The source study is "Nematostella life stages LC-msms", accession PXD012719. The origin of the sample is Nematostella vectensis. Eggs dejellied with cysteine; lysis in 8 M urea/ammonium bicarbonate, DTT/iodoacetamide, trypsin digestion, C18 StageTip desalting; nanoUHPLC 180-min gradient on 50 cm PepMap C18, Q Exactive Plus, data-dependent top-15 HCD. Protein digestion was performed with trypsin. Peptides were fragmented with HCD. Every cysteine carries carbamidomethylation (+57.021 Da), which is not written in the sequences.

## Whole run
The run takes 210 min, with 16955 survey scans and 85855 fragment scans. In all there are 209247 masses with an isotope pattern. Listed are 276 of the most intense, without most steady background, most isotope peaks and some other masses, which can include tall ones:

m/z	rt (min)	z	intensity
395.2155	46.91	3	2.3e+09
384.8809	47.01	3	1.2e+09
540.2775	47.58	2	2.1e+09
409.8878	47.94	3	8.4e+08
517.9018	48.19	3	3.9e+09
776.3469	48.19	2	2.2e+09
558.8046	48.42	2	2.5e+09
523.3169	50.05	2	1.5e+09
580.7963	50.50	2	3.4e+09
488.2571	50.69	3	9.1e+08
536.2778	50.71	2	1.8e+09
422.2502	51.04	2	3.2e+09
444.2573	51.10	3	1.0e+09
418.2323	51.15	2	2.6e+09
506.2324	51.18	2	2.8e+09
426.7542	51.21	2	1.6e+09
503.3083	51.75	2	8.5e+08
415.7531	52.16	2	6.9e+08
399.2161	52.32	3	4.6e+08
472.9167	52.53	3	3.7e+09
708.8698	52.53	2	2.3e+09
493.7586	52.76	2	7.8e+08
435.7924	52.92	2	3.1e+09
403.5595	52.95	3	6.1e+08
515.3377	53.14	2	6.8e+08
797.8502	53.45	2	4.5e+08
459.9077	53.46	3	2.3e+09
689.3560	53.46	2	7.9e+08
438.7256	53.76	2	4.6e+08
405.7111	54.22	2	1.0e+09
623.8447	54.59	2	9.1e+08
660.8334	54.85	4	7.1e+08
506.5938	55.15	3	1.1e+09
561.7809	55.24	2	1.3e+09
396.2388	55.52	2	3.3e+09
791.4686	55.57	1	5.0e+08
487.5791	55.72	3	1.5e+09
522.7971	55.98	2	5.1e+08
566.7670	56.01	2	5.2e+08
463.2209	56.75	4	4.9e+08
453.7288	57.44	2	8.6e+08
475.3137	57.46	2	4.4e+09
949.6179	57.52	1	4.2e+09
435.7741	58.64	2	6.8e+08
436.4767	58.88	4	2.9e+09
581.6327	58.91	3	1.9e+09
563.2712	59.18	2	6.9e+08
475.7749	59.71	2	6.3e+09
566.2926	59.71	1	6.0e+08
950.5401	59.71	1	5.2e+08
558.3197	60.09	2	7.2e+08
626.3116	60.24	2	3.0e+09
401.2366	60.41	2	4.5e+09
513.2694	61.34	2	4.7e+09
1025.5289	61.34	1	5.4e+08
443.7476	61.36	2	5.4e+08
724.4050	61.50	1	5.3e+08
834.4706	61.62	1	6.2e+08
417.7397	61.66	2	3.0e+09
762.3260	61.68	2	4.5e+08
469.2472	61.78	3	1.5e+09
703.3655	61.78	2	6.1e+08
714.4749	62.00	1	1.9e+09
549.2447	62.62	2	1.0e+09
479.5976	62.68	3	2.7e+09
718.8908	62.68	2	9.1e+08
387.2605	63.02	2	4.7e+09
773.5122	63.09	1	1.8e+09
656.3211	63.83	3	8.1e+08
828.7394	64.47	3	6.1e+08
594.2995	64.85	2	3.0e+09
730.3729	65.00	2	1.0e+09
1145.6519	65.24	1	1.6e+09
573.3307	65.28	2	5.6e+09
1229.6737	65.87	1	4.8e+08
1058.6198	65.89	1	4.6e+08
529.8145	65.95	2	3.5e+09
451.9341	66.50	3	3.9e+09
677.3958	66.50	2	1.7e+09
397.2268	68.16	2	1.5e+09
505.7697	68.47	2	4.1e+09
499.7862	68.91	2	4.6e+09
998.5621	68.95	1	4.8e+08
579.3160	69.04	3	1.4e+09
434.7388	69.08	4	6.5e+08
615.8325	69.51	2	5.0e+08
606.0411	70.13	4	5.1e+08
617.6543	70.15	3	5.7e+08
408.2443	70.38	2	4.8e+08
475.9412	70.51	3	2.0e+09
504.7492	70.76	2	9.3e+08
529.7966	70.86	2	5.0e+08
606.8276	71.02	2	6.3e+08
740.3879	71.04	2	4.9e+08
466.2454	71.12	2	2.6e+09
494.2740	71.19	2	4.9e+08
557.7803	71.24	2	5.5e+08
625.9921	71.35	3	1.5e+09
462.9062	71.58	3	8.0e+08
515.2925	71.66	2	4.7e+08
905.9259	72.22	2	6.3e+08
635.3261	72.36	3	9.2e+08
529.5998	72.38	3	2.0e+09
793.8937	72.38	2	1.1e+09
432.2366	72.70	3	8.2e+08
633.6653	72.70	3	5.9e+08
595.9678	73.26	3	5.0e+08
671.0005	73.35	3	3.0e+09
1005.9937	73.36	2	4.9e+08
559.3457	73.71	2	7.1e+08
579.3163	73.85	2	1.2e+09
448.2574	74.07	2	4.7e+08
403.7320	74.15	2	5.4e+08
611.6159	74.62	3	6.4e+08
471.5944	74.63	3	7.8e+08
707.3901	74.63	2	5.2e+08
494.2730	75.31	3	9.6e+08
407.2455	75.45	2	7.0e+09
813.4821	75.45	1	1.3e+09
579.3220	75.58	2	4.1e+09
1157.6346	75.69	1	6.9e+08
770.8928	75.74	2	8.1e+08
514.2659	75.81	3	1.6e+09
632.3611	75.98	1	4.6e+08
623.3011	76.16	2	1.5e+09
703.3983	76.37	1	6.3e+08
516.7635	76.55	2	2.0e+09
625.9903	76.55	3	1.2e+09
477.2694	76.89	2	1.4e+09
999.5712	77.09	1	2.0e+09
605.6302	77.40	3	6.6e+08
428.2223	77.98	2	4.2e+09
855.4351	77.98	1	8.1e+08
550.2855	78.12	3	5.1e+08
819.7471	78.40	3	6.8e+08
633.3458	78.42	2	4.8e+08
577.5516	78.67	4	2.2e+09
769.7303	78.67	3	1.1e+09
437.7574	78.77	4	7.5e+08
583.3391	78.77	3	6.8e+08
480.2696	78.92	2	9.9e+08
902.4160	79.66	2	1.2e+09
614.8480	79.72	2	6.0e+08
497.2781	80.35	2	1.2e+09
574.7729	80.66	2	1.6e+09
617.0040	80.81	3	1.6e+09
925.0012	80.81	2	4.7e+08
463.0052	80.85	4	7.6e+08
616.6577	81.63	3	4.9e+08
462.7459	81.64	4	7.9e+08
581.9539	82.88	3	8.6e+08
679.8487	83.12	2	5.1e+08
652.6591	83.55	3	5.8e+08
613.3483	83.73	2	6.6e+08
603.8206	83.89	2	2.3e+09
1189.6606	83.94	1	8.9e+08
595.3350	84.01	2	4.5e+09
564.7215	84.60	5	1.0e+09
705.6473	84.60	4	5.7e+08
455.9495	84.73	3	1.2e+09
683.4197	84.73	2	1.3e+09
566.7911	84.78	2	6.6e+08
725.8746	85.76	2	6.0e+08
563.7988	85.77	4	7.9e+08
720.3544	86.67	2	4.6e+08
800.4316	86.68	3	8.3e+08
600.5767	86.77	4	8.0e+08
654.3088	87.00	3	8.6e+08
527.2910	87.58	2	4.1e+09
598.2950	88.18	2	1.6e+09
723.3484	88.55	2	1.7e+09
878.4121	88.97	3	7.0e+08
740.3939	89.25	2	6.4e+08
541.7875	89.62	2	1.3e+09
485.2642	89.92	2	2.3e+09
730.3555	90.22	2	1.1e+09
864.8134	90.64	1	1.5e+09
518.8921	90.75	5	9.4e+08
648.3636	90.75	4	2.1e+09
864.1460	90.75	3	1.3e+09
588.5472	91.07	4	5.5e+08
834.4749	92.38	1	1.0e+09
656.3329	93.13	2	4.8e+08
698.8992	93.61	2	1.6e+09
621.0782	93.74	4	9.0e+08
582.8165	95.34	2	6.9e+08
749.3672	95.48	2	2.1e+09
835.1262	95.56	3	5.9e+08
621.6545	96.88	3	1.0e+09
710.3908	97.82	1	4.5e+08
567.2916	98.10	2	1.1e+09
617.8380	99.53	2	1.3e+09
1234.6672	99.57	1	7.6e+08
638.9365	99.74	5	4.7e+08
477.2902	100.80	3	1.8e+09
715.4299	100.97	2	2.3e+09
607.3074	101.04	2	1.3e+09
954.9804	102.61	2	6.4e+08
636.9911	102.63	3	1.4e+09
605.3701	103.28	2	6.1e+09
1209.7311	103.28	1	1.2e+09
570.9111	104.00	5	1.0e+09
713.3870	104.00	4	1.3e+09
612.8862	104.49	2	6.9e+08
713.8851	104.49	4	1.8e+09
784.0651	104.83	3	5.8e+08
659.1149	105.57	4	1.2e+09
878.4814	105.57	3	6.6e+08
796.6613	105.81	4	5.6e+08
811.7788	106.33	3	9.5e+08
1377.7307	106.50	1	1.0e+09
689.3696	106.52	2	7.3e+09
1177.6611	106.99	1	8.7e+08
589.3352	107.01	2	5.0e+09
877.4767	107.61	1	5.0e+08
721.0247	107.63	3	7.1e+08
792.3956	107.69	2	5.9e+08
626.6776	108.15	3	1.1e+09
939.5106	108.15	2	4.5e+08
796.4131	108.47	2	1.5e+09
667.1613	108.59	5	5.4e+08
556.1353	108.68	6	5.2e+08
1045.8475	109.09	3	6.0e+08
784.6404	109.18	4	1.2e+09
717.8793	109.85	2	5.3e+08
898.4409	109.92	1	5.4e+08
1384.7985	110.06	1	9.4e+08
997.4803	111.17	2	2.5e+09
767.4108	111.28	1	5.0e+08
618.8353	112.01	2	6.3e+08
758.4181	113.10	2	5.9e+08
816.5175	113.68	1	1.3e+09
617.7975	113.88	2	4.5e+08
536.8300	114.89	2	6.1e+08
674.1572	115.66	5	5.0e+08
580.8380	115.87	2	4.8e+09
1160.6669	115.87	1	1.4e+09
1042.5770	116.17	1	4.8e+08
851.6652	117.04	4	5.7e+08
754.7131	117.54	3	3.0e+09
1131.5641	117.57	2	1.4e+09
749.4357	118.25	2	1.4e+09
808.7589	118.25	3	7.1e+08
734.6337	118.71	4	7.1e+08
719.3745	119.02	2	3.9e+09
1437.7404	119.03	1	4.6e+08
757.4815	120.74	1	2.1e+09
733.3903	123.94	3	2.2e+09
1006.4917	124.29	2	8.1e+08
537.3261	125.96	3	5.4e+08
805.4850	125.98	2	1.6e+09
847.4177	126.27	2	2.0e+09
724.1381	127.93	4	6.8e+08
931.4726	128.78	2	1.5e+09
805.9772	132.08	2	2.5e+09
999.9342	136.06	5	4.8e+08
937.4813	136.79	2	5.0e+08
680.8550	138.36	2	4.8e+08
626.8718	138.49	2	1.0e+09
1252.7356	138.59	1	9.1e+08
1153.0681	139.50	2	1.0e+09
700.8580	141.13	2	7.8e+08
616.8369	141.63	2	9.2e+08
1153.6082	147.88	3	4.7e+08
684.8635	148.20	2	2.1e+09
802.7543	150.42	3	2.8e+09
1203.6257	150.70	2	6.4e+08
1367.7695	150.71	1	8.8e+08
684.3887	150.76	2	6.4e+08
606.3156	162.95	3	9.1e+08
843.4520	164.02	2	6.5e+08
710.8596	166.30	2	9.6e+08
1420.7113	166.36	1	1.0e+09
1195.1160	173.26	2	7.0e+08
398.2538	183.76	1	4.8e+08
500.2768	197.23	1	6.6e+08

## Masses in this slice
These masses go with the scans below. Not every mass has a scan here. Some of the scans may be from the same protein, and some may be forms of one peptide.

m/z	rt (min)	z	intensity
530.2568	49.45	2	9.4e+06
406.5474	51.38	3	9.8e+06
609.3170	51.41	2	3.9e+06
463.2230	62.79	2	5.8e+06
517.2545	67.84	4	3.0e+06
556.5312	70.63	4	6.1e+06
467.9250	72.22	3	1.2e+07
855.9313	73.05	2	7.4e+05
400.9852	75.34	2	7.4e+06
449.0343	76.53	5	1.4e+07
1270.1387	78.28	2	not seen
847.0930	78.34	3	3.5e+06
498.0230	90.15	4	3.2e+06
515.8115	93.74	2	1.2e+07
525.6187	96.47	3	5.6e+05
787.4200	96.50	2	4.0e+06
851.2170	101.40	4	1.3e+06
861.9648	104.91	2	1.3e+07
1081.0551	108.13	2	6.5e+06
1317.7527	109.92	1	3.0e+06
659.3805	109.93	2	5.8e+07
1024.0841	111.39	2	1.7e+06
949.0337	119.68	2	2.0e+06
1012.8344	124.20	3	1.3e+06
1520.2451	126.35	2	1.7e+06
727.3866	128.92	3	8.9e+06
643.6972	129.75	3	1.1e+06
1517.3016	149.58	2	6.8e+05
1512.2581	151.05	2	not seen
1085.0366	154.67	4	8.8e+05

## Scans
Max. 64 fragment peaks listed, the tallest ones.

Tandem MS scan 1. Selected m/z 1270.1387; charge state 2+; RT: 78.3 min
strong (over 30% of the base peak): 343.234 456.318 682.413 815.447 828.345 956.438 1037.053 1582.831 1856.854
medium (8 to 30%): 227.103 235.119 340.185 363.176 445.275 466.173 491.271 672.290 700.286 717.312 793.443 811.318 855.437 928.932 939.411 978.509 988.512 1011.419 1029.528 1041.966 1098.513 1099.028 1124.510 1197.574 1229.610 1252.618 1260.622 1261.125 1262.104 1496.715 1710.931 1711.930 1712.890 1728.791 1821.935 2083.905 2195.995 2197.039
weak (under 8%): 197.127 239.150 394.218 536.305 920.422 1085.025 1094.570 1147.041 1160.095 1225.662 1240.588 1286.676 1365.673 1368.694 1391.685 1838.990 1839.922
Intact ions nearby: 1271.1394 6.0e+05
Candidate peptides:
- YGMNPHQKPAQLMTMEPELPVK (90%)
Annotation: y3 at 343.234; y4 at 456.318; y6 at 682.413; y15 at 1711.930; y19^2+ at 1094.570; y20^2+ at 1160.095; b4 at 466.173; b6 at 700.286; b7 at 828.345; b8 at 956.438; b10 at 1124.510; b12 at 1365.673; b13 at 1496.715; b15 at 1728.791; b18 at 2083.905; b19 at 2197.039; b19^2+ at 1099.028; y7-H2O at 793.443; y16-H2O at 1821.935; b7-NH3 at 811.318; b8-NH3 at 939.411; b16-H2O^2+ at 920.422; a6 at 672.290; precursor-H2O^2+ at 1261.125; internal PV at 197.127; internal EP at 227.103; internal PH at 235.119; internal PEL at 340.185; internal PHQ at 363.176; internal HQK at 394.218; internal PHQK at 491.271; internal PELPV at 536.305

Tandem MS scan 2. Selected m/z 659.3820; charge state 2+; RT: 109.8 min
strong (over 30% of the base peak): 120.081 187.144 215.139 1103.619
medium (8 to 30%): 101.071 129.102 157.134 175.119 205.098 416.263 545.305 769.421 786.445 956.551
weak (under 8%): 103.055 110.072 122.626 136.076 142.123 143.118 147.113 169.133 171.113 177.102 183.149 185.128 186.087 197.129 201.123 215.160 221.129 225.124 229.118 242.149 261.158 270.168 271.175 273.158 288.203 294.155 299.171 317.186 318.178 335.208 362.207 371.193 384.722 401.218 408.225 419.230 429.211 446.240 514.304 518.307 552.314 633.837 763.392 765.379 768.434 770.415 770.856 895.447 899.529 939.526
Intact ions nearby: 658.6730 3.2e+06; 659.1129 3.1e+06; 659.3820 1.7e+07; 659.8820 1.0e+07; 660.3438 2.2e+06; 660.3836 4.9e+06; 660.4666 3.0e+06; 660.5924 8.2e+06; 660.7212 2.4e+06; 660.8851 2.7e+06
Candidate peptides:
- TIFGLQLEQLR (99%)
Annotation: y1 at 175.119; y2 at 288.203; y3 at 416.263; y4 at 545.305; y6 at 786.445; y7 at 899.529; y8 at 956.551; y9 at 1103.619; y9^2+ at 552.314; b2 at 215.139; b3 at 362.207; b4 at 419.230; y2-NH3 at 271.175; y6-H2O at 768.434; y6-NH3 at 769.421; y6-H2O^2+ at 384.722; y8-NH3 at 939.526; b2-H2O at 197.129; b4-H2O at 401.218; b5-H2O at 514.304; a2 at 187.144; internal GL-CO at 143.118; internal GL at 171.113; internal FG-CO at 177.102; internal FG at 205.098; internal LQ at 242.149; internal IF at 261.158; internal GLQ at 299.171; internal QLE at 371.193; internal FGLQ at 446.240; Imm-Q at 101.071; Imm-F at 120.081

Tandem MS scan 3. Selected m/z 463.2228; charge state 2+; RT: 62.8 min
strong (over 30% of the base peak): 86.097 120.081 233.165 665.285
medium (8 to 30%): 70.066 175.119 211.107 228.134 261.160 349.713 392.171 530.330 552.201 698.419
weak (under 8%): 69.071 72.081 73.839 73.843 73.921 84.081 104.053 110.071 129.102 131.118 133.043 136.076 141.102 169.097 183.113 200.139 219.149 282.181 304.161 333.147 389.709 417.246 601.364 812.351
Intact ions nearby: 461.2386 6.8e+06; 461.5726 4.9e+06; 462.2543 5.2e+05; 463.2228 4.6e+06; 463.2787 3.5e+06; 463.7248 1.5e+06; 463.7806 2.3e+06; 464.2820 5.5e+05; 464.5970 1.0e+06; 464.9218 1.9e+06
Candidate peptides:
- LFLCGCR (98%)
Annotation: y1 at 175.119; y3 at 392.171; y4 at 552.201; y5 at 665.285; y5^2+ at 333.147; y6 at 812.351; b2 at 261.160; a2 at 233.165; Imm-L/I at 86.097; Imm-F at 120.081; Imm-C(cam) at 133.043
Probable co-eluting peptide: INPALLER (2+), giving b2 at 228.134; y2 at 304.161; y3 at 417.246; y4 at 530.330; y5 at 601.364; y6 at 698.419

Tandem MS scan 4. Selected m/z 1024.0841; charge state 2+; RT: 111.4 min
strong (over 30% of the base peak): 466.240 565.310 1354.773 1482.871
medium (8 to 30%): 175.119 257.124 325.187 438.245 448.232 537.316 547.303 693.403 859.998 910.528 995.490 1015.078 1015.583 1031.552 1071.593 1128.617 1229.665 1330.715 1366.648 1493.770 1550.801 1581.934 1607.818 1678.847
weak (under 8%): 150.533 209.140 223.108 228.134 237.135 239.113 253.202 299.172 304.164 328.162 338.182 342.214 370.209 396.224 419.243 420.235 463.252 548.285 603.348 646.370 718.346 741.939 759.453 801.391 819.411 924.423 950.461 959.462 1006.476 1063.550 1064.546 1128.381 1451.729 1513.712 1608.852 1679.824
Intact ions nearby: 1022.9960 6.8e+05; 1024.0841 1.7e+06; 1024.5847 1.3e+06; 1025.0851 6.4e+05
Candidate peptides:
- LNTHVKPLIWIESVIER (99%)
Annotation: y1 at 175.119; y2 at 304.164; y5 at 603.348; y8 at 1031.552; y11 at 1354.773; y12 at 1482.871; y12^2+ at 741.939; y13 at 1581.934; y14^2+ at 859.998; y15^2+ at 910.528; b2 at 228.134; b4 at 466.240; b5 at 565.310; b6 at 693.403; b4-H2O at 448.232; b5-H2O at 547.303; b5-NH3 at 548.285; a4 at 438.245; a5 at 537.316; precursor-H2O^2+ at 1015.078; precursor-NH3^2+ at 1015.583; internal HV-CO at 209.140; internal HV at 237.135; internal TH at 239.113; internal THV at 338.182

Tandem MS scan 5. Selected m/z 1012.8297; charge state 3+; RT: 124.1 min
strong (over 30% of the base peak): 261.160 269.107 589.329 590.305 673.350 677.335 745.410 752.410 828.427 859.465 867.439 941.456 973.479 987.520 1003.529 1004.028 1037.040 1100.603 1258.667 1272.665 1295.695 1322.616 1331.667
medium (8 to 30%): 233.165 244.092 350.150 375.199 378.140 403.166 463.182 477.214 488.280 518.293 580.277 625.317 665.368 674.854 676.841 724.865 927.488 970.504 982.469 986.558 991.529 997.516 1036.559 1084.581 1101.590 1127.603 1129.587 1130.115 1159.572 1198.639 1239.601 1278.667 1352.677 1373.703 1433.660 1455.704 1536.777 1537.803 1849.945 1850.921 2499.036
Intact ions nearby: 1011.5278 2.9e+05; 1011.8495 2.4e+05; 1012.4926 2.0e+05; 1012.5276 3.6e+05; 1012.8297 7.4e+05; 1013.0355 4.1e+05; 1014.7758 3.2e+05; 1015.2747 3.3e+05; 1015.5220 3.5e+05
Candidate peptides:
- TVLKQDSTLFEADMCPASLVYFGSNIK selected as M+2 (55%)
- TVLKQ[Deamidated]DSTLFEADMCPASLVYFGSNIK selected as M+1 (35%)
Annotation (first sequence): y5 at 518.293; y6 at 665.368; y7 at 828.427; y8 at 927.488; y10 at 1127.603; y11 at 1198.639; y12 at 1295.695; y13 at 1455.704; b9 at 986.558; b13^2+ at 724.865; y12-NH3 at 1278.667; b24-NH3^2+ at 1322.616

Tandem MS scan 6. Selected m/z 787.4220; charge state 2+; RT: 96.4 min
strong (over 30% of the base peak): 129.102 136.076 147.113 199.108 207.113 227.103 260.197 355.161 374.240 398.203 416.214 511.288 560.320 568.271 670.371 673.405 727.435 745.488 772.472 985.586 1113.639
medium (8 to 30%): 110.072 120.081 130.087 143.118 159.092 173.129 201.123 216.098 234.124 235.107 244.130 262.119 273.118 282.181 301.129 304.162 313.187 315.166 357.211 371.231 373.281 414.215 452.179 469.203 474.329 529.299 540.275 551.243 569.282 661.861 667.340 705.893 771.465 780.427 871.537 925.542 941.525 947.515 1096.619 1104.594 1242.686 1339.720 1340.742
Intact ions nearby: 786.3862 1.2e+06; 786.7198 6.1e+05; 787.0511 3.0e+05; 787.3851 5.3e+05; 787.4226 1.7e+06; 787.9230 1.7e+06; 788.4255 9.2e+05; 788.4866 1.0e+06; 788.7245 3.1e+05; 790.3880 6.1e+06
Candidate peptides:
- YAPEQNVVIWNIK (99%)
Annotation: y1 at 147.113; y2 at 260.197; y3 at 374.240; y4 at 560.320; y5 at 673.405; y6 at 772.472; y7 at 871.537; y8 at 985.586; y9 at 1113.639; y10 at 1242.686; y11^2+ at 670.371; y12^2+ at 705.893; b2 at 235.107; y1-H2O at 129.102; y1-NH3 at 130.087; y3-NH3 at 357.211; y9-NH3 at 1096.619; y11-NH3^2+ at 661.861; a2 at 207.113; a3 at 304.162; internal PE-CO at 199.108; internal PE at 227.103; internal WN at 301.129; internal NVV at 313.187; internal PEQ at 355.161; internal IWN at 414.215; internal PEQN at 469.203; internal PEQNV at 568.271; internal PEQNVV at 667.340; Imm-Y at 136.076; Imm-W at 159.092

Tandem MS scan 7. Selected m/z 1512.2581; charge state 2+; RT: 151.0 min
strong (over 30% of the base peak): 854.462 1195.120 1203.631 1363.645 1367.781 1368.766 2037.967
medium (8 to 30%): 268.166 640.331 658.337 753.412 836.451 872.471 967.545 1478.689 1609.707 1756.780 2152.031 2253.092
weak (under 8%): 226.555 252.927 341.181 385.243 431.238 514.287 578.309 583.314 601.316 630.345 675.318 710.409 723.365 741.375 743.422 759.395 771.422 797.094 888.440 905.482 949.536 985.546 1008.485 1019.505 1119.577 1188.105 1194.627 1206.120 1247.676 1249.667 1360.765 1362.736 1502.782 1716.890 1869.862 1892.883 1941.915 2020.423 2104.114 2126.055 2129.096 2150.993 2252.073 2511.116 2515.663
Candidate peptides:
- LTAVESGITLPAIFMDPSYQYFFHFK selected as M+1 (98%)
Annotation: y3 at 431.238; y4 at 578.309; y6 at 888.440; y10 at 1363.645; y11 at 1478.689; y12 at 1609.707; y13 at 1756.780; y14 at 1869.862; y16 at 2037.967; y18 at 2252.073; b4 at 385.243; b5 at 514.287; b6 at 601.316; b7 at 658.337; b8 at 771.422; b9 at 872.471; b10 at 985.546; b3-H2O at 268.166; b6-H2O at 583.314; b7-H2O at 640.331; b8-H2O at 753.412; b9-H2O at 854.462; b10-H2O at 967.545; a7 at 630.345; internal PAIFMD at 675.318; y18 iso1 at 2253.092

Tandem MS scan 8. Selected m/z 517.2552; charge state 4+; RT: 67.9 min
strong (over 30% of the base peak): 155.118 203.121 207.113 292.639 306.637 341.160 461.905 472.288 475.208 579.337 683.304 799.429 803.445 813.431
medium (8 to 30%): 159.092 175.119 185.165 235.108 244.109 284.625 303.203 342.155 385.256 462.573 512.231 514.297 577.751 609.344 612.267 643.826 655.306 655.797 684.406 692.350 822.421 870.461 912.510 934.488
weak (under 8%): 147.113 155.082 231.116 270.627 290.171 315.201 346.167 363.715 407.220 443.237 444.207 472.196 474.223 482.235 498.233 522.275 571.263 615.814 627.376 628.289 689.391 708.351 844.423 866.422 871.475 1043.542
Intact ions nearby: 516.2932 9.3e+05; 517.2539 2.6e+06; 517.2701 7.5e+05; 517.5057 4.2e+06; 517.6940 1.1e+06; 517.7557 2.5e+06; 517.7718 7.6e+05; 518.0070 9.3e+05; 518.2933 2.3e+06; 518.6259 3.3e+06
Candidate peptides:
- RCGTHAPGWMVGFHPSLR (75%)
- other (25%)
Annotation: y1 at 175.119; y4 at 472.288; y5 at 609.344; y7 at 813.431; y7^2+ at 407.220; y8 at 912.510; y9 at 1043.542; y9^2+ at 522.275; y11^2+ at 643.826; y12^2+ at 692.350; y12^3+ at 461.905; b4 at 475.208; b5 at 612.267; b5^2+ at 306.637; b6 at 683.304; b6^2+ at 342.155; b9^2+ at 512.231; b10^2+ at 577.751; b12^2+ at 655.797; y16-H2O^2+ at 866.422; a3 at 346.167; a6 at 655.306; internal PG at 155.082; internal MV-CO at 203.121; internal MV at 231.116; internal GW at 244.109; internal PGW at 341.160; internal PGWMVG at 628.289; Imm-W at 159.092

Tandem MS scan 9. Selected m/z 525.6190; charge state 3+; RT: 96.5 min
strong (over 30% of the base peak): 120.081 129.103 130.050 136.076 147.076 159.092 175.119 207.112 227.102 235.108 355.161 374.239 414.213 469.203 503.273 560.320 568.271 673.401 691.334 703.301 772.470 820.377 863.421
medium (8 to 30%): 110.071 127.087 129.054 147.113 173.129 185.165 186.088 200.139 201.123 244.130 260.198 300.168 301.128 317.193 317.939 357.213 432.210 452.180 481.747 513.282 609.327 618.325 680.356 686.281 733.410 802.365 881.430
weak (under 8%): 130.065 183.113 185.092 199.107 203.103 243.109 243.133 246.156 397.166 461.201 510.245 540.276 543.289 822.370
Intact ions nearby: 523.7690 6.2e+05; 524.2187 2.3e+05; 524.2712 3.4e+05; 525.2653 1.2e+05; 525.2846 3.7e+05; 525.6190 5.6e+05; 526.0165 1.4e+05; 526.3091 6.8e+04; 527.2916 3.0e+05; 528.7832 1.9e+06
Candidate peptides:
- YAPEQNVVIWNIK selected as M+1 (99%)
Annotation: y1 at 147.113; y2 at 260.198; y3 at 374.239; y4 at 560.320; y5 at 673.401; y6 at 772.470; b2 at 235.108; b4 at 461.201; b6 at 703.301; b7 at 802.365; y1-H2O at 129.103; y3-NH3 at 357.213; y4-NH3 at 543.289; b6-NH3 at 686.281; a2 at 207.112; internal PEQ at 355.161; internal IWN at 414.213; internal PEQN at 469.203; internal VIWN at 513.282; internal PEQNV at 568.271; Imm-Y at 136.076; Imm-W at 159.092

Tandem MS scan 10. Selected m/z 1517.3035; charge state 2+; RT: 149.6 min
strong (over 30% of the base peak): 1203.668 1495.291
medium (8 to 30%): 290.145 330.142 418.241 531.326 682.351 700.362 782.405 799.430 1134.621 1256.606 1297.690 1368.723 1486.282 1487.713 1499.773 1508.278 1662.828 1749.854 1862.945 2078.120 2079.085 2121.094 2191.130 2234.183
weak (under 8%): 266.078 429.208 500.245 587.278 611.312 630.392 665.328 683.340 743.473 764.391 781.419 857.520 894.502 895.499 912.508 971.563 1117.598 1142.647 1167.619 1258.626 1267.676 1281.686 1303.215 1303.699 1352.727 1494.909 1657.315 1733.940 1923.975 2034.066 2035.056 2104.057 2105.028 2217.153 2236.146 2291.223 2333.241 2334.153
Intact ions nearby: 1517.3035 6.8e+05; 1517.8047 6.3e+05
Candidate peptides: no peptide assigned

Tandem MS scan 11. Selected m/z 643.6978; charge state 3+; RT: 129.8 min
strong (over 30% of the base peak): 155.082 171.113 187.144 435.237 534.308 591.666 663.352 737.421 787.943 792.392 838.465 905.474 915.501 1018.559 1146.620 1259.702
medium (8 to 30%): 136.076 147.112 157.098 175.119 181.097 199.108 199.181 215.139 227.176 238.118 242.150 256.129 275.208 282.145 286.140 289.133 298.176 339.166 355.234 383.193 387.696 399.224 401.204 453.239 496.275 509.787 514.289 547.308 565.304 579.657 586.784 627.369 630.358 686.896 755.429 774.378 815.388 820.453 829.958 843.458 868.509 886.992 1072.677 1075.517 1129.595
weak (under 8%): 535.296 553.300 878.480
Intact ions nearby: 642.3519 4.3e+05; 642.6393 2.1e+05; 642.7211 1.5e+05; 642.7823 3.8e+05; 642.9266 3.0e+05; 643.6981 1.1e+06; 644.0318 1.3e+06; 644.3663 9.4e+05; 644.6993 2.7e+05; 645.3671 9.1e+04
Candidate peptides:
- VGPTTTILQILEEVCKK (99%)
Annotation: y1 at 147.112; y2 at 275.208; y3 at 435.237; y4 at 534.308; y5 at 663.352; y6 at 792.392; y7 at 905.474; y7^2+ at 453.239; y8 at 1018.559; y8^2+ at 509.787; y9 at 1146.620; y10 at 1259.702; y10^2+ at 630.358; y11^2+ at 686.896; y12^2+ at 737.421; y13^2+ at 787.943; y14^2+ at 838.465; y15^2+ at 886.992; y15^3+ at 591.666; y16^2+ at 915.501; b2 at 157.098; y6-H2O at 774.378; y6-H2O^2+ at 387.696; y9-NH3 at 1129.595; y9-NH3^2+ at 565.304; y14-NH3^2+ at 829.958; y15-NH3^2+ at 878.480; internal GP at 155.082; internal PT-CO at 171.113; internal PT-H2O at 181.097; internal TI-CO at 187.144; internal PT at 199.108; internal IL-CO at 199.181; internal TI at 215.139; internal IL at 227.176; internal GPT-H2O at 238.118; internal LQ at 242.150; internal GPT at 256.129; internal CK at 289.133; internal ILQ at 355.234; internal PTTT at 401.204; internal PTTTI at 514.289; internal PTTTIL at 627.369

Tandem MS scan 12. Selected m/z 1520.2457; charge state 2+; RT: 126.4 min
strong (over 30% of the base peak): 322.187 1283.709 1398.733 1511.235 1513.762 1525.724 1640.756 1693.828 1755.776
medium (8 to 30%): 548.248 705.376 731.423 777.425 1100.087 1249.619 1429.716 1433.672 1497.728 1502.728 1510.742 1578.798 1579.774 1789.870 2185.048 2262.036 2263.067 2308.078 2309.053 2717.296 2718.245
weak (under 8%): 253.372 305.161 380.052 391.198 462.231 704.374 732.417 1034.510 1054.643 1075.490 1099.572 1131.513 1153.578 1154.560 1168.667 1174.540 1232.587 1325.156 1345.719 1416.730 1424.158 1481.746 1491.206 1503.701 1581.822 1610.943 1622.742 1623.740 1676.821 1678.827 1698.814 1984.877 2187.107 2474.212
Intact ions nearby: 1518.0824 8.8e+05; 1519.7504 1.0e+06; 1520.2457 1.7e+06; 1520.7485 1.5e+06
Candidate peptides:
- YLNAIRPLINDDDFENTQELVNEFR selected as M+1 (99%)
Annotation: y2 at 322.187; y6 at 777.425; y8 at 1034.510; y10 at 1249.619; y12 at 1525.724; y13 at 1640.756; y14 at 1755.776; y16 at 1984.877; y19 at 2308.078; y20^2+ at 1232.587; b3 at 391.198; b4 at 462.231; b6 at 731.423; b9 at 1054.643; b10 at 1168.667; b11 at 1283.709; b12 at 1398.733; b13 at 1513.762; b15 at 1789.870; b19 at 2262.036; b21 at 2474.212; b23 at 2717.296; y2-NH3 at 305.161; y4-NH3 at 548.248; y13-H2O at 1622.742; y13-NH3 at 1623.740; y24-NH3^2+ at 1429.716; b24-NH3^2+ at 1424.158; precursor-H2O^2+ at 1510.742; precursor-NH3^2+ at 1511.235

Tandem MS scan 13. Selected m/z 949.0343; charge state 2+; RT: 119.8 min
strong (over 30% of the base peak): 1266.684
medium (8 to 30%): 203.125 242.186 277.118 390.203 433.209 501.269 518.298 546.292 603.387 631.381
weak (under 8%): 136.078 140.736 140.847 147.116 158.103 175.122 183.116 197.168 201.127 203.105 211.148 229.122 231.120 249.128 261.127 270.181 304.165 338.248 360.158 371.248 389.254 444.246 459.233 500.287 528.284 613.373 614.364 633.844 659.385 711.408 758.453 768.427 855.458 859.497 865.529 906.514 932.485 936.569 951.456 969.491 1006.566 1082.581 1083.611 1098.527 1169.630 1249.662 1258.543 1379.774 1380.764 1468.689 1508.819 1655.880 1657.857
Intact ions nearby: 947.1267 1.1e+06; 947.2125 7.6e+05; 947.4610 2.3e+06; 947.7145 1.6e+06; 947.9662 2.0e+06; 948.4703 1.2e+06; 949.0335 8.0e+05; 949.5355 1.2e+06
Candidate peptides:
- LKFEIPYFTVSGIQVR (99%)
Annotation: y6 at 659.385; y7 at 758.453; y8 at 859.497; y9 at 1006.566; y10 at 1169.630; y11 at 1266.684; y11^2+ at 633.844; y12 at 1379.774; y13 at 1508.819; y14 at 1655.880; b2 at 242.186; b3 at 389.254; b4 at 518.298; b5 at 631.381; y11-NH3 at 1249.662; b3-H2O at 371.248; b4-H2O at 500.287; b4-NH3 at 501.269; b5-H2O at 613.373; b6-NH3 at 711.408; a5 at 603.387; internal FE at 277.118; internal FEI at 390.203

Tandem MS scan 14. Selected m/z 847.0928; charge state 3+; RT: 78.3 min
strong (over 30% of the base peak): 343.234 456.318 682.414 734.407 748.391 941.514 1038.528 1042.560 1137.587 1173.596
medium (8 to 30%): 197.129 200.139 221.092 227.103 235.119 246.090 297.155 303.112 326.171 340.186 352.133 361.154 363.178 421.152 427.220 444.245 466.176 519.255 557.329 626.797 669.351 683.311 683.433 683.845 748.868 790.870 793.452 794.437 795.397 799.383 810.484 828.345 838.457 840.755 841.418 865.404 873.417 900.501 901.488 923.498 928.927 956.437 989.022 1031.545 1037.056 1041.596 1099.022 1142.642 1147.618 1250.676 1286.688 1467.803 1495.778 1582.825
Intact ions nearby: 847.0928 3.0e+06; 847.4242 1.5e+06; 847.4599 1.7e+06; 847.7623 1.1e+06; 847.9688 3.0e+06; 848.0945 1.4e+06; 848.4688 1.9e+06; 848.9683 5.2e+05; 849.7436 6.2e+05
Same neutral mass as scan 1, at another charge and at about the same time. Shared peaks include that scan's b4, b7, b8, b19^2+, y3, y4 and y6.
Candidate peptides:
- YGMNPHQKPAQLMTMEPELPVK (90%)
Annotation: y3 at 343.234; y4 at 456.318; y6 at 682.414; y17^2+ at 989.022; b2 at 221.092; b3 at 352.133; b4 at 466.176; b7 at 828.345; b8 at 956.437; b11^2+ at 626.797; b13^2+ at 748.868; b14^2+ at 799.383; b19^2+ at 1099.022; y7-H2O at 793.452; y7-NH3 at 794.437; b14-NH3^2+ at 790.870; precursor-NH3^3+ at 841.418; internal PAQ at 297.155; internal GMN at 303.112; internal PEL at 340.186; internal PHQ at 363.178

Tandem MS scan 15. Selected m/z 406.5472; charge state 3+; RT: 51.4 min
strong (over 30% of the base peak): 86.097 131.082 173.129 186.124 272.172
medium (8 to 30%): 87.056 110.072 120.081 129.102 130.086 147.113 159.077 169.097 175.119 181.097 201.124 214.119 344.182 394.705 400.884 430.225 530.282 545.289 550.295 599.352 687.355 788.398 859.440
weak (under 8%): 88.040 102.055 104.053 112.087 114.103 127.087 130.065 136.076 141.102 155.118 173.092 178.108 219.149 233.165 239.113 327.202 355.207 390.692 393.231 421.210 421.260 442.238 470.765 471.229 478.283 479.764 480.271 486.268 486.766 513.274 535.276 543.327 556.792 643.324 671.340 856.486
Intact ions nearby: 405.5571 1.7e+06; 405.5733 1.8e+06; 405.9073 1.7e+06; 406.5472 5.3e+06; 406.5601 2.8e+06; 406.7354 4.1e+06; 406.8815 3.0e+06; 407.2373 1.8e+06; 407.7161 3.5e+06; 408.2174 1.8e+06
Candidate peptides:
- SASIATHEFVR (99%)
Annotation: y1 at 175.119; y3 at 421.260; y4 at 550.295; y5 at 687.355; y5^2+ at 344.182; y6 at 788.398; y6^2+ at 394.705; y7 at 859.440; y8^2+ at 486.766; y9^2+ at 530.282; b2 at 159.077; b5 at 430.225; y10-H2O^2+ at 556.792; b6-H2O at 513.274; a2 at 131.082; internal AT at 173.092; internal SI-CO at 173.129; internal SI at 201.124; internal TH at 239.113; Imm-L/I at 86.097; Imm-E at 102.055; Imm-H at 110.072; Imm-R-NH3 at 112.087; Imm-F at 120.081

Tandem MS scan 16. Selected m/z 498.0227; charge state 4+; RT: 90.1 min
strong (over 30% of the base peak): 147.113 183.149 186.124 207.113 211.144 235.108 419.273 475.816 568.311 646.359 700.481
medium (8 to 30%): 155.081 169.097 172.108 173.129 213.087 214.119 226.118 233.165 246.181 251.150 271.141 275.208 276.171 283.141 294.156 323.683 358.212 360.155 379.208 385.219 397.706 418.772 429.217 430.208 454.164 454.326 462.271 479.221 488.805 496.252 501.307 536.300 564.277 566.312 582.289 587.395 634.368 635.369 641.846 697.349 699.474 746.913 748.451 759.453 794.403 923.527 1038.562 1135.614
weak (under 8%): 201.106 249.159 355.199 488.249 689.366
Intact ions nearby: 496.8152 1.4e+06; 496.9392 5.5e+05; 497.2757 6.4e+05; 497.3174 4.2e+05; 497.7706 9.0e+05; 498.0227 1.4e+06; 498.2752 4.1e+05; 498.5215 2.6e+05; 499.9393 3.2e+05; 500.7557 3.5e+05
Candidate peptides:
- NVGPQPLFPDFKFPEKK selected as M+1 (99%)
Annotation: y1 at 147.113; y2 at 275.208; y4 at 501.307; y7 at 923.527; y7^2+ at 462.271; y8 at 1038.562; y9 at 1135.614; y9^2+ at 568.311; y9^3+ at 379.208; y10^2+ at 641.846; y12^2+ at 746.913; b2 at 214.119; b3 at 271.141; b5 at 496.252; b5-NH3 at 479.221; b7-NH3 at 689.366; a2 at 186.124; internal GPQ at 283.141; internal PEK at 355.199; internal PLF at 358.212; internal FPD at 360.155; internal PDFK at 488.249

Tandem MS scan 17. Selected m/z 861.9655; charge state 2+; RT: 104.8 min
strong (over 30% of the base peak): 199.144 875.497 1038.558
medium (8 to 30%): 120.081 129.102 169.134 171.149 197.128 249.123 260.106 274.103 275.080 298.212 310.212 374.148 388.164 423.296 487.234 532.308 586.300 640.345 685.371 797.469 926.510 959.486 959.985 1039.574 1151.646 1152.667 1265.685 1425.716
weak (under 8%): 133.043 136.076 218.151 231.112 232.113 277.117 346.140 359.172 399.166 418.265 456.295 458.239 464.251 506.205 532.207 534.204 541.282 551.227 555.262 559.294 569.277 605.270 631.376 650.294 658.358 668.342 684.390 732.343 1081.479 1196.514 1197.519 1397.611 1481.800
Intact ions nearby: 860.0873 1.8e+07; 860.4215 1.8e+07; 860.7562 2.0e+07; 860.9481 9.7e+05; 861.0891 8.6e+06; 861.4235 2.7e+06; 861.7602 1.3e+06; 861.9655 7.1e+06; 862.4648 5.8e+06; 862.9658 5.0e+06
Candidate peptides:
- VVVCNLYPFVNTVAK (99%)
Annotation: y2 at 218.151; y4 at 418.265; y5 at 532.308; y6 at 631.376; y8 at 875.497; y9 at 1038.558; y10 at 1151.646; y11 at 1265.685; y12 at 1425.716; b2 at 199.144; b3 at 298.212; b4 at 458.239; b6 at 685.371; y1-H2O at 129.102; b5-NH3 at 555.262; b6-NH3 at 668.342; a2 at 171.149; internal VC-CO at 232.113; internal VC at 260.106; internal CN at 275.080; internal VVC at 359.172; internal VCN at 374.148; internal CNL at 388.164; internal VCNL at 487.234; internal CNLY at 551.227; internal PFVNTV at 658.358; Imm-F at 120.081; Imm-C(cam) at 133.043; Imm-Y at 136.076

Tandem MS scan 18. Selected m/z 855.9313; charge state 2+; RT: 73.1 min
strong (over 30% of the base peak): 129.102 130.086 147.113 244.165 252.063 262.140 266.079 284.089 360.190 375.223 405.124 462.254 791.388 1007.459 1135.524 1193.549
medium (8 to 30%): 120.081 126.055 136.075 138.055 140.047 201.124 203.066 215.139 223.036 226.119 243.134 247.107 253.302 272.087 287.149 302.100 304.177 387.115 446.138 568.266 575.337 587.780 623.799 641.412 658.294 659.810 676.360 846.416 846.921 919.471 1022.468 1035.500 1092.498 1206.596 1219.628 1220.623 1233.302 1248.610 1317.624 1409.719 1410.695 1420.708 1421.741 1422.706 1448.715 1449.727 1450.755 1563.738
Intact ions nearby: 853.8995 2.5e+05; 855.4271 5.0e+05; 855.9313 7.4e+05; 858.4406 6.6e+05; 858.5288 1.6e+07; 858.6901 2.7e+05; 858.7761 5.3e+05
Candidate peptides:
- FRQMIDSEQLSIDK selected as M+1 (99%)
Annotation: y1 at 147.113; y2 at 262.140; y3 at 375.223; y4 at 462.254; y5 at 575.337; y8 at 919.471; b2 at 304.177; b5 at 676.360; b6 at 791.388; b8 at 1007.459; b9 at 1135.524; b9^2+ at 568.266; b10 at 1248.610; b12 at 1448.715; b13 at 1563.738; y1-H2O at 129.102; y1-NH3 at 130.086; b2-NH3 at 287.149; b11-H2O at 1317.624; b11-NH3^2+ at 659.810; precursor-H2O^2+ at 846.416; precursor-NH3^2+ at 846.921; internal LS at 201.124; internal DS at 203.066; Imm-F at 120.081; b12 iso1 at 1449.727

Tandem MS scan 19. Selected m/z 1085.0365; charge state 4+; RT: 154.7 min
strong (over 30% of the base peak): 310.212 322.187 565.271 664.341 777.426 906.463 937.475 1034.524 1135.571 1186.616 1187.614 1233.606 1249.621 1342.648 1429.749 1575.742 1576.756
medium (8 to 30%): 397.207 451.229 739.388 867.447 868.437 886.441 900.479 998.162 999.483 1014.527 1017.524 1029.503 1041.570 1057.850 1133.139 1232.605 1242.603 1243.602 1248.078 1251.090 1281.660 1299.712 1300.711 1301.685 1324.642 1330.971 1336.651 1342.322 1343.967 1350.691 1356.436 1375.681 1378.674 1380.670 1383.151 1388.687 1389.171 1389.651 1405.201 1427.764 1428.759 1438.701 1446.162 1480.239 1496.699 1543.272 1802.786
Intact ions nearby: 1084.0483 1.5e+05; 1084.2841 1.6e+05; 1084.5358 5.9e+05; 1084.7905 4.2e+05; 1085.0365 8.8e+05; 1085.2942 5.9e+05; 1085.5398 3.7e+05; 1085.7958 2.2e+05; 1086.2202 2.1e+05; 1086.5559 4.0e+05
Candidate peptides:
- LPVPALDDTMDKYLN[Deamidated]AIRPLINDDDFENTQELVNEFR selected as M+2 (50%)
- LPVPALDDTMDKYLNAIRPLINDDDFENTQELVNEFR selected as M+3 (35%)
Annotation (first sequence): y2 at 322.187; y3 at 451.229; y4 at 565.271; y5 at 664.341; y6 at 777.426; y7 at 906.463; y8 at 1034.524; y9 at 1135.571; y10 at 1249.621; y22^2+ at 1324.642; y24^2+ at 1438.701; y34^3+ at 1342.648; b3 at 310.212; b18^2+ at 1014.527; b25^3+ at 937.475; b27^3+ at 1029.503; b23-H2O^2+ at 1281.660; internal PALD at 397.207

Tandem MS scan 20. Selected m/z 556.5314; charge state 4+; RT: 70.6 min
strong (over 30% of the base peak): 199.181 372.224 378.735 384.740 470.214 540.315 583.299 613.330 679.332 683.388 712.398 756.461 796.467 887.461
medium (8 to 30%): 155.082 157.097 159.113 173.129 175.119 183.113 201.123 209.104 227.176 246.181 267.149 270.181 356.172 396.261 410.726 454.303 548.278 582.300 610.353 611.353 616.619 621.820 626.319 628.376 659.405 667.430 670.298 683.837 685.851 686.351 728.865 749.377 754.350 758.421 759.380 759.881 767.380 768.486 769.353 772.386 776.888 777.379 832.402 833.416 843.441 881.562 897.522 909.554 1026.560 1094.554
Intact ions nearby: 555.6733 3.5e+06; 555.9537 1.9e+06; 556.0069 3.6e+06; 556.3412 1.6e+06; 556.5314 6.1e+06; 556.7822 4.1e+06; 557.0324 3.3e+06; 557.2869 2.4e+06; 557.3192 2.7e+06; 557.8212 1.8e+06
Candidate peptides:
- AHFNLPSVDSEETEGRPPIK (99%)
Annotation: y4 at 454.303; y6 at 667.430; y7 at 796.467; y8 at 897.522; y9 at 1026.560; y11^2+ at 621.820; y12^2+ at 679.332; y13^2+ at 728.865; y14^2+ at 772.386; b2 at 209.104; b3 at 356.172; b4 at 470.214; b5 at 583.299; b7 at 767.380; b7-H2O at 749.377
Probable co-eluting peptide: LLRDQGIIPGIKVDK (3+), giving b2 at 227.176; y6 at 659.405; b6 at 683.388; y7 at 756.461; b8 at 909.554

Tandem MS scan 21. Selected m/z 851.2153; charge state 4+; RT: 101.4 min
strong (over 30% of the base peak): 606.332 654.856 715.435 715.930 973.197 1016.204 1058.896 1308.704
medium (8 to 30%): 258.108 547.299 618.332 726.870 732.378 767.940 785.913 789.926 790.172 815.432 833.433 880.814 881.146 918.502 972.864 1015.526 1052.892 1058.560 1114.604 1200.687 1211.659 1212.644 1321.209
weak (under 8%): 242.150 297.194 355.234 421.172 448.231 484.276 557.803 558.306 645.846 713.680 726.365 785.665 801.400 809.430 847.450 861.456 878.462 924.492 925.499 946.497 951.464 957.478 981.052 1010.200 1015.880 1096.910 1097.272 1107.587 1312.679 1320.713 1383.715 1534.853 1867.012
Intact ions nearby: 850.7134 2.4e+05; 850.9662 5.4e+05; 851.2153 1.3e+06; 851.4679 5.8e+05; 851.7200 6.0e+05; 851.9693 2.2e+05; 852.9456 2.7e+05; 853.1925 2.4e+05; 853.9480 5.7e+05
Candidate peptides:
- ILQEYITQEGHKLELAPKPPPALTNAVSWR selected as M+2 (95%)
- ILQEYITQ[Deamidated]EGHKLELAPKPPPALTNAVSWR selected as M+1 (5%)
Annotation (first sequence): y3 at 448.231; y4 at 547.299; y5 at 618.332; y6 at 732.378; y7 at 833.433; y8 at 946.497; y10 at 1114.604; y10^2+ at 557.803; y11 at 1211.659; y11^2+ at 606.332; y12 at 1308.704; y12^2+ at 654.856; y24^2+ at 1320.713; y24^3+ at 880.814; y25^3+ at 918.502; y26^3+ at 972.864; y27^3+ at 1015.880; y28^3+ at 1058.560; b3 at 355.234; b4 at 484.276; b7 at 861.456; b16 at 1867.012; y12-H2O^2+ at 645.846; b16-NH3^2+ at 925.499; internal LQ at 242.150; internal QE at 258.108; internal APK at 297.194; internal QEY at 421.172; y10^2+ iso1 at 558.306; y24^3+ iso1 at 881.146; y26^3+ iso1 at 973.197; y28^3+ iso1 at 1058.896; y24^2+ iso1 at 1321.209

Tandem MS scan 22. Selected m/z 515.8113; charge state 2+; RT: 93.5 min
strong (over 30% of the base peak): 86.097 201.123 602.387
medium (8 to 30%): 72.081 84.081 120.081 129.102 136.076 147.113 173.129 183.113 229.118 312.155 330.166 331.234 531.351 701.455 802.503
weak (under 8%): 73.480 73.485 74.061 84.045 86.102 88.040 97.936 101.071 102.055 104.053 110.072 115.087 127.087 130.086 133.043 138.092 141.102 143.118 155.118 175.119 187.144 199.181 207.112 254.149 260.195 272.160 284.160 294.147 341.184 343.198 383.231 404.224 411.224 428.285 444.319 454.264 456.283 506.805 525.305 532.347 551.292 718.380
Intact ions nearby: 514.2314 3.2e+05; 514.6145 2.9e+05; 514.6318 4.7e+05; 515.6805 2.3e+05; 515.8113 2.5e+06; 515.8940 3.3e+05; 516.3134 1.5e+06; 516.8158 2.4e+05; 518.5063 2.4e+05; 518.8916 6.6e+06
Candidate peptides:
- DLTVASIALK (99%)
Annotation: y1 at 147.113; y2 at 260.195; y3 at 331.234; y4 at 444.319; y5 at 531.351; y6 at 602.387; y7 at 701.455; y8 at 802.503; b2 at 229.118; b3 at 330.166; y1-H2O at 129.102; y1-NH3 at 130.086; b3-H2O at 312.155; b4-H2O at 411.224; a1 at 88.040; a2 at 201.123; precursor-H2O^2+ at 506.805; internal TVA-H2O at 254.149; internal TVA at 272.160; internal ASIA at 343.198; Imm-V at 72.081; Imm-T at 74.061; Imm-K-NH3 at 84.081; Imm-L/I at 86.097

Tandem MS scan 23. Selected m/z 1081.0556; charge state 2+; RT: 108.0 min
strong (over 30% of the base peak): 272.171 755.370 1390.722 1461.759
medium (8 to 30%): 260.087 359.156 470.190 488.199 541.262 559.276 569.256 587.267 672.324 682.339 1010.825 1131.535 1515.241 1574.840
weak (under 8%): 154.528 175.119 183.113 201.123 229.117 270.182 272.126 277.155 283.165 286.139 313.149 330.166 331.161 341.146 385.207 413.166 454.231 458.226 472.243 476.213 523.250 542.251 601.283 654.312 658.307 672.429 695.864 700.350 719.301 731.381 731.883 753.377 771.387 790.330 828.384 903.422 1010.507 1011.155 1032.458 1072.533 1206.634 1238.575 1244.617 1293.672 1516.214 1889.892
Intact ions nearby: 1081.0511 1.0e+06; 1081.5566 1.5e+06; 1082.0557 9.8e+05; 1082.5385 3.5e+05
Candidate peptides:
- EVSDGVIAPSYQNEALEVLK (90%)
Annotation: y6 at 672.429; y10 at 1206.634; y11 at 1293.672; y12 at 1390.722; y12^2+ at 695.864; y13 at 1461.759; y13^2+ at 731.381; y14 at 1574.840; b2 at 229.117; b5 at 488.199; b6 at 587.267; b7 at 700.350; b8 at 771.387; b4-H2O at 413.166; b5-H2O at 470.190; b6-H2O at 569.256; b7-H2O at 682.339; b8-H2O at 753.377; a2 at 201.123; a6 at 559.276; precursor-NH3^2+ at 1072.533; internal SDG at 260.087; internal GVI at 270.182; internal DGV at 272.126; internal VSDG at 359.156; internal DGVI at 385.207; internal PSYQ at 476.213; internal PSYQNE at 719.301; y13^2+ iso1 at 731.883

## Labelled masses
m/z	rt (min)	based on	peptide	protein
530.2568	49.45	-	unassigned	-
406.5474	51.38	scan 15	SASIATHEFVR	Choline/carnitine acyltransferase domain-containing protein (A7RW65)
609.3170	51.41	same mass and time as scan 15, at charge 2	SASIATHEFVR	Choline/carnitine acyltransferase domain-containing protein (A7RW65)
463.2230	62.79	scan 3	LFLCGCR	Choline/carnitine acyltransferase domain-containing protein (A7RW65)
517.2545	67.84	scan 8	RCGTHAPGWMVGFHPSLR (uncertain)	-
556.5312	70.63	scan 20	AHFNLPSVDSEETEGRPPIK	MHD domain-containing protein (A7RTW3)
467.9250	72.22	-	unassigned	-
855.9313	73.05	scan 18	FRQMIDSEQLSIDK selected as M+1	Choline/carnitine acyltransferase domain-containing protein (A7RW65)
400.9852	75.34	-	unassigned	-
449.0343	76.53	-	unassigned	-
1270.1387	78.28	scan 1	YGMNPHQKPAQLMTMEPELPVK	Bifunctional purine biosynthesis protein ATIC (A7SFU6)
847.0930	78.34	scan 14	YGMNPHQKPAQLMTMEPELPVK	Bifunctional purine biosynthesis protein ATIC (A7SFU6)
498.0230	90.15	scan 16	NVGPQPLFPDFKFPEKK selected as M+1	UBX domain-containing protein (A7RUJ0)
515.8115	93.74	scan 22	DLTVASIALK	Bifunctional purine biosynthesis protein ATIC (A7SFU6)
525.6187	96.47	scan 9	YAPEQNVVIWNIK selected as M+1	MHD domain-containing protein (A7RTW3)
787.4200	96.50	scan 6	YAPEQNVVIWNIK	MHD domain-containing protein (A7RTW3)
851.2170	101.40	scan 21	ILQEYITQEGHKLELAPKPPPALTNAVSWR selected as M+2	MHD domain-containing protein (A7RTW3)
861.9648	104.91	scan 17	VVVCNLYPFVNTVAK	Bifunctional purine biosynthesis protein ATIC (A7SFU6)
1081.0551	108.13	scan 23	EVSDGVIAPSYQNEALEVLK	Bifunctional purine biosynthesis protein ATIC (A7SFU6)
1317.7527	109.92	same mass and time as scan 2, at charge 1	TIFGLQLEQLR	Bifunctional purine biosynthesis protein ATIC (A7SFU6)
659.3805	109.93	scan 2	TIFGLQLEQLR	Bifunctional purine biosynthesis protein ATIC (A7SFU6)
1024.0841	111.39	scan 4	LNTHVKPLIWIESVIER	MHD domain-containing protein (A7RTW3)
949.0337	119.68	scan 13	LKFEIPYFTVSGIQVR	MHD domain-containing protein (A7RTW3)
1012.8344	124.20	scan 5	TVLKQDSTLFEADMCPASLVYFGSNIK selected as M+2 (uncertain)	UBX domain-containing protein (A7RUJ0)
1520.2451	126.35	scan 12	YLNAIRPLINDDDFENTQELVNEFR selected as M+1	Choline/carnitine acyltransferase domain-containing protein (A7RW65)
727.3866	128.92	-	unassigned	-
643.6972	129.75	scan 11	VGPTTTILQILEEVCKK	UBX domain-containing protein (A7RUJ0)
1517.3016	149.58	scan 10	unassigned	-
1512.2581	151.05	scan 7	LTAVESGITLPAIFMDPSYQYFFHFK selected as M+1	Choline/carnitine acyltransferase domain-containing protein (A7RW65)
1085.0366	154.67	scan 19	LPVPALDDTMDKYLN[Deamidated]AIRPLINDDDFENTQELVNEFR selected as M+2 (uncertain)	Choline/carnitine acyltransferase domain-containing protein (A7RW65)

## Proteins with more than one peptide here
- Scans 1, 2, 14, 17, 22 and 23: 5 peptides of Bifunctional purine biosynthesis protein ATIC (NEMVEDRAFT_v1g170139, A7SFU6). These scans cover residues 101-115, 211-232, 339-358, 383-393 and 420-429 of its 595 residues.
- Scans 3, 7, 12, 15, 18 and 19: 6 peptides of Choline/carnitine acyltransferase domain-containing protein (NEMVEDRAFT_v1g95805, A7RW65). These scans cover residues 10-46, 121-134, 147-153, 445-455 and 500-525 of its 605 residues.
- Scans 4, 6, 9, 13, 20 and 21: 5 peptides of MHD domain-containing protein (NEMVEDRAFT_v1g162648, A7RTW3). These scans cover residues 131-160, 269-285, 334-346 and 358-393 of its 423 residues.
- Scans 5, 11 and 16: 3 peptides of UBX domain-containing protein (NEMVEDRAFT_v1g236653, A7RUJ0). These scans cover residues 21-37, 296-312 and 462-488 of its 575 residues.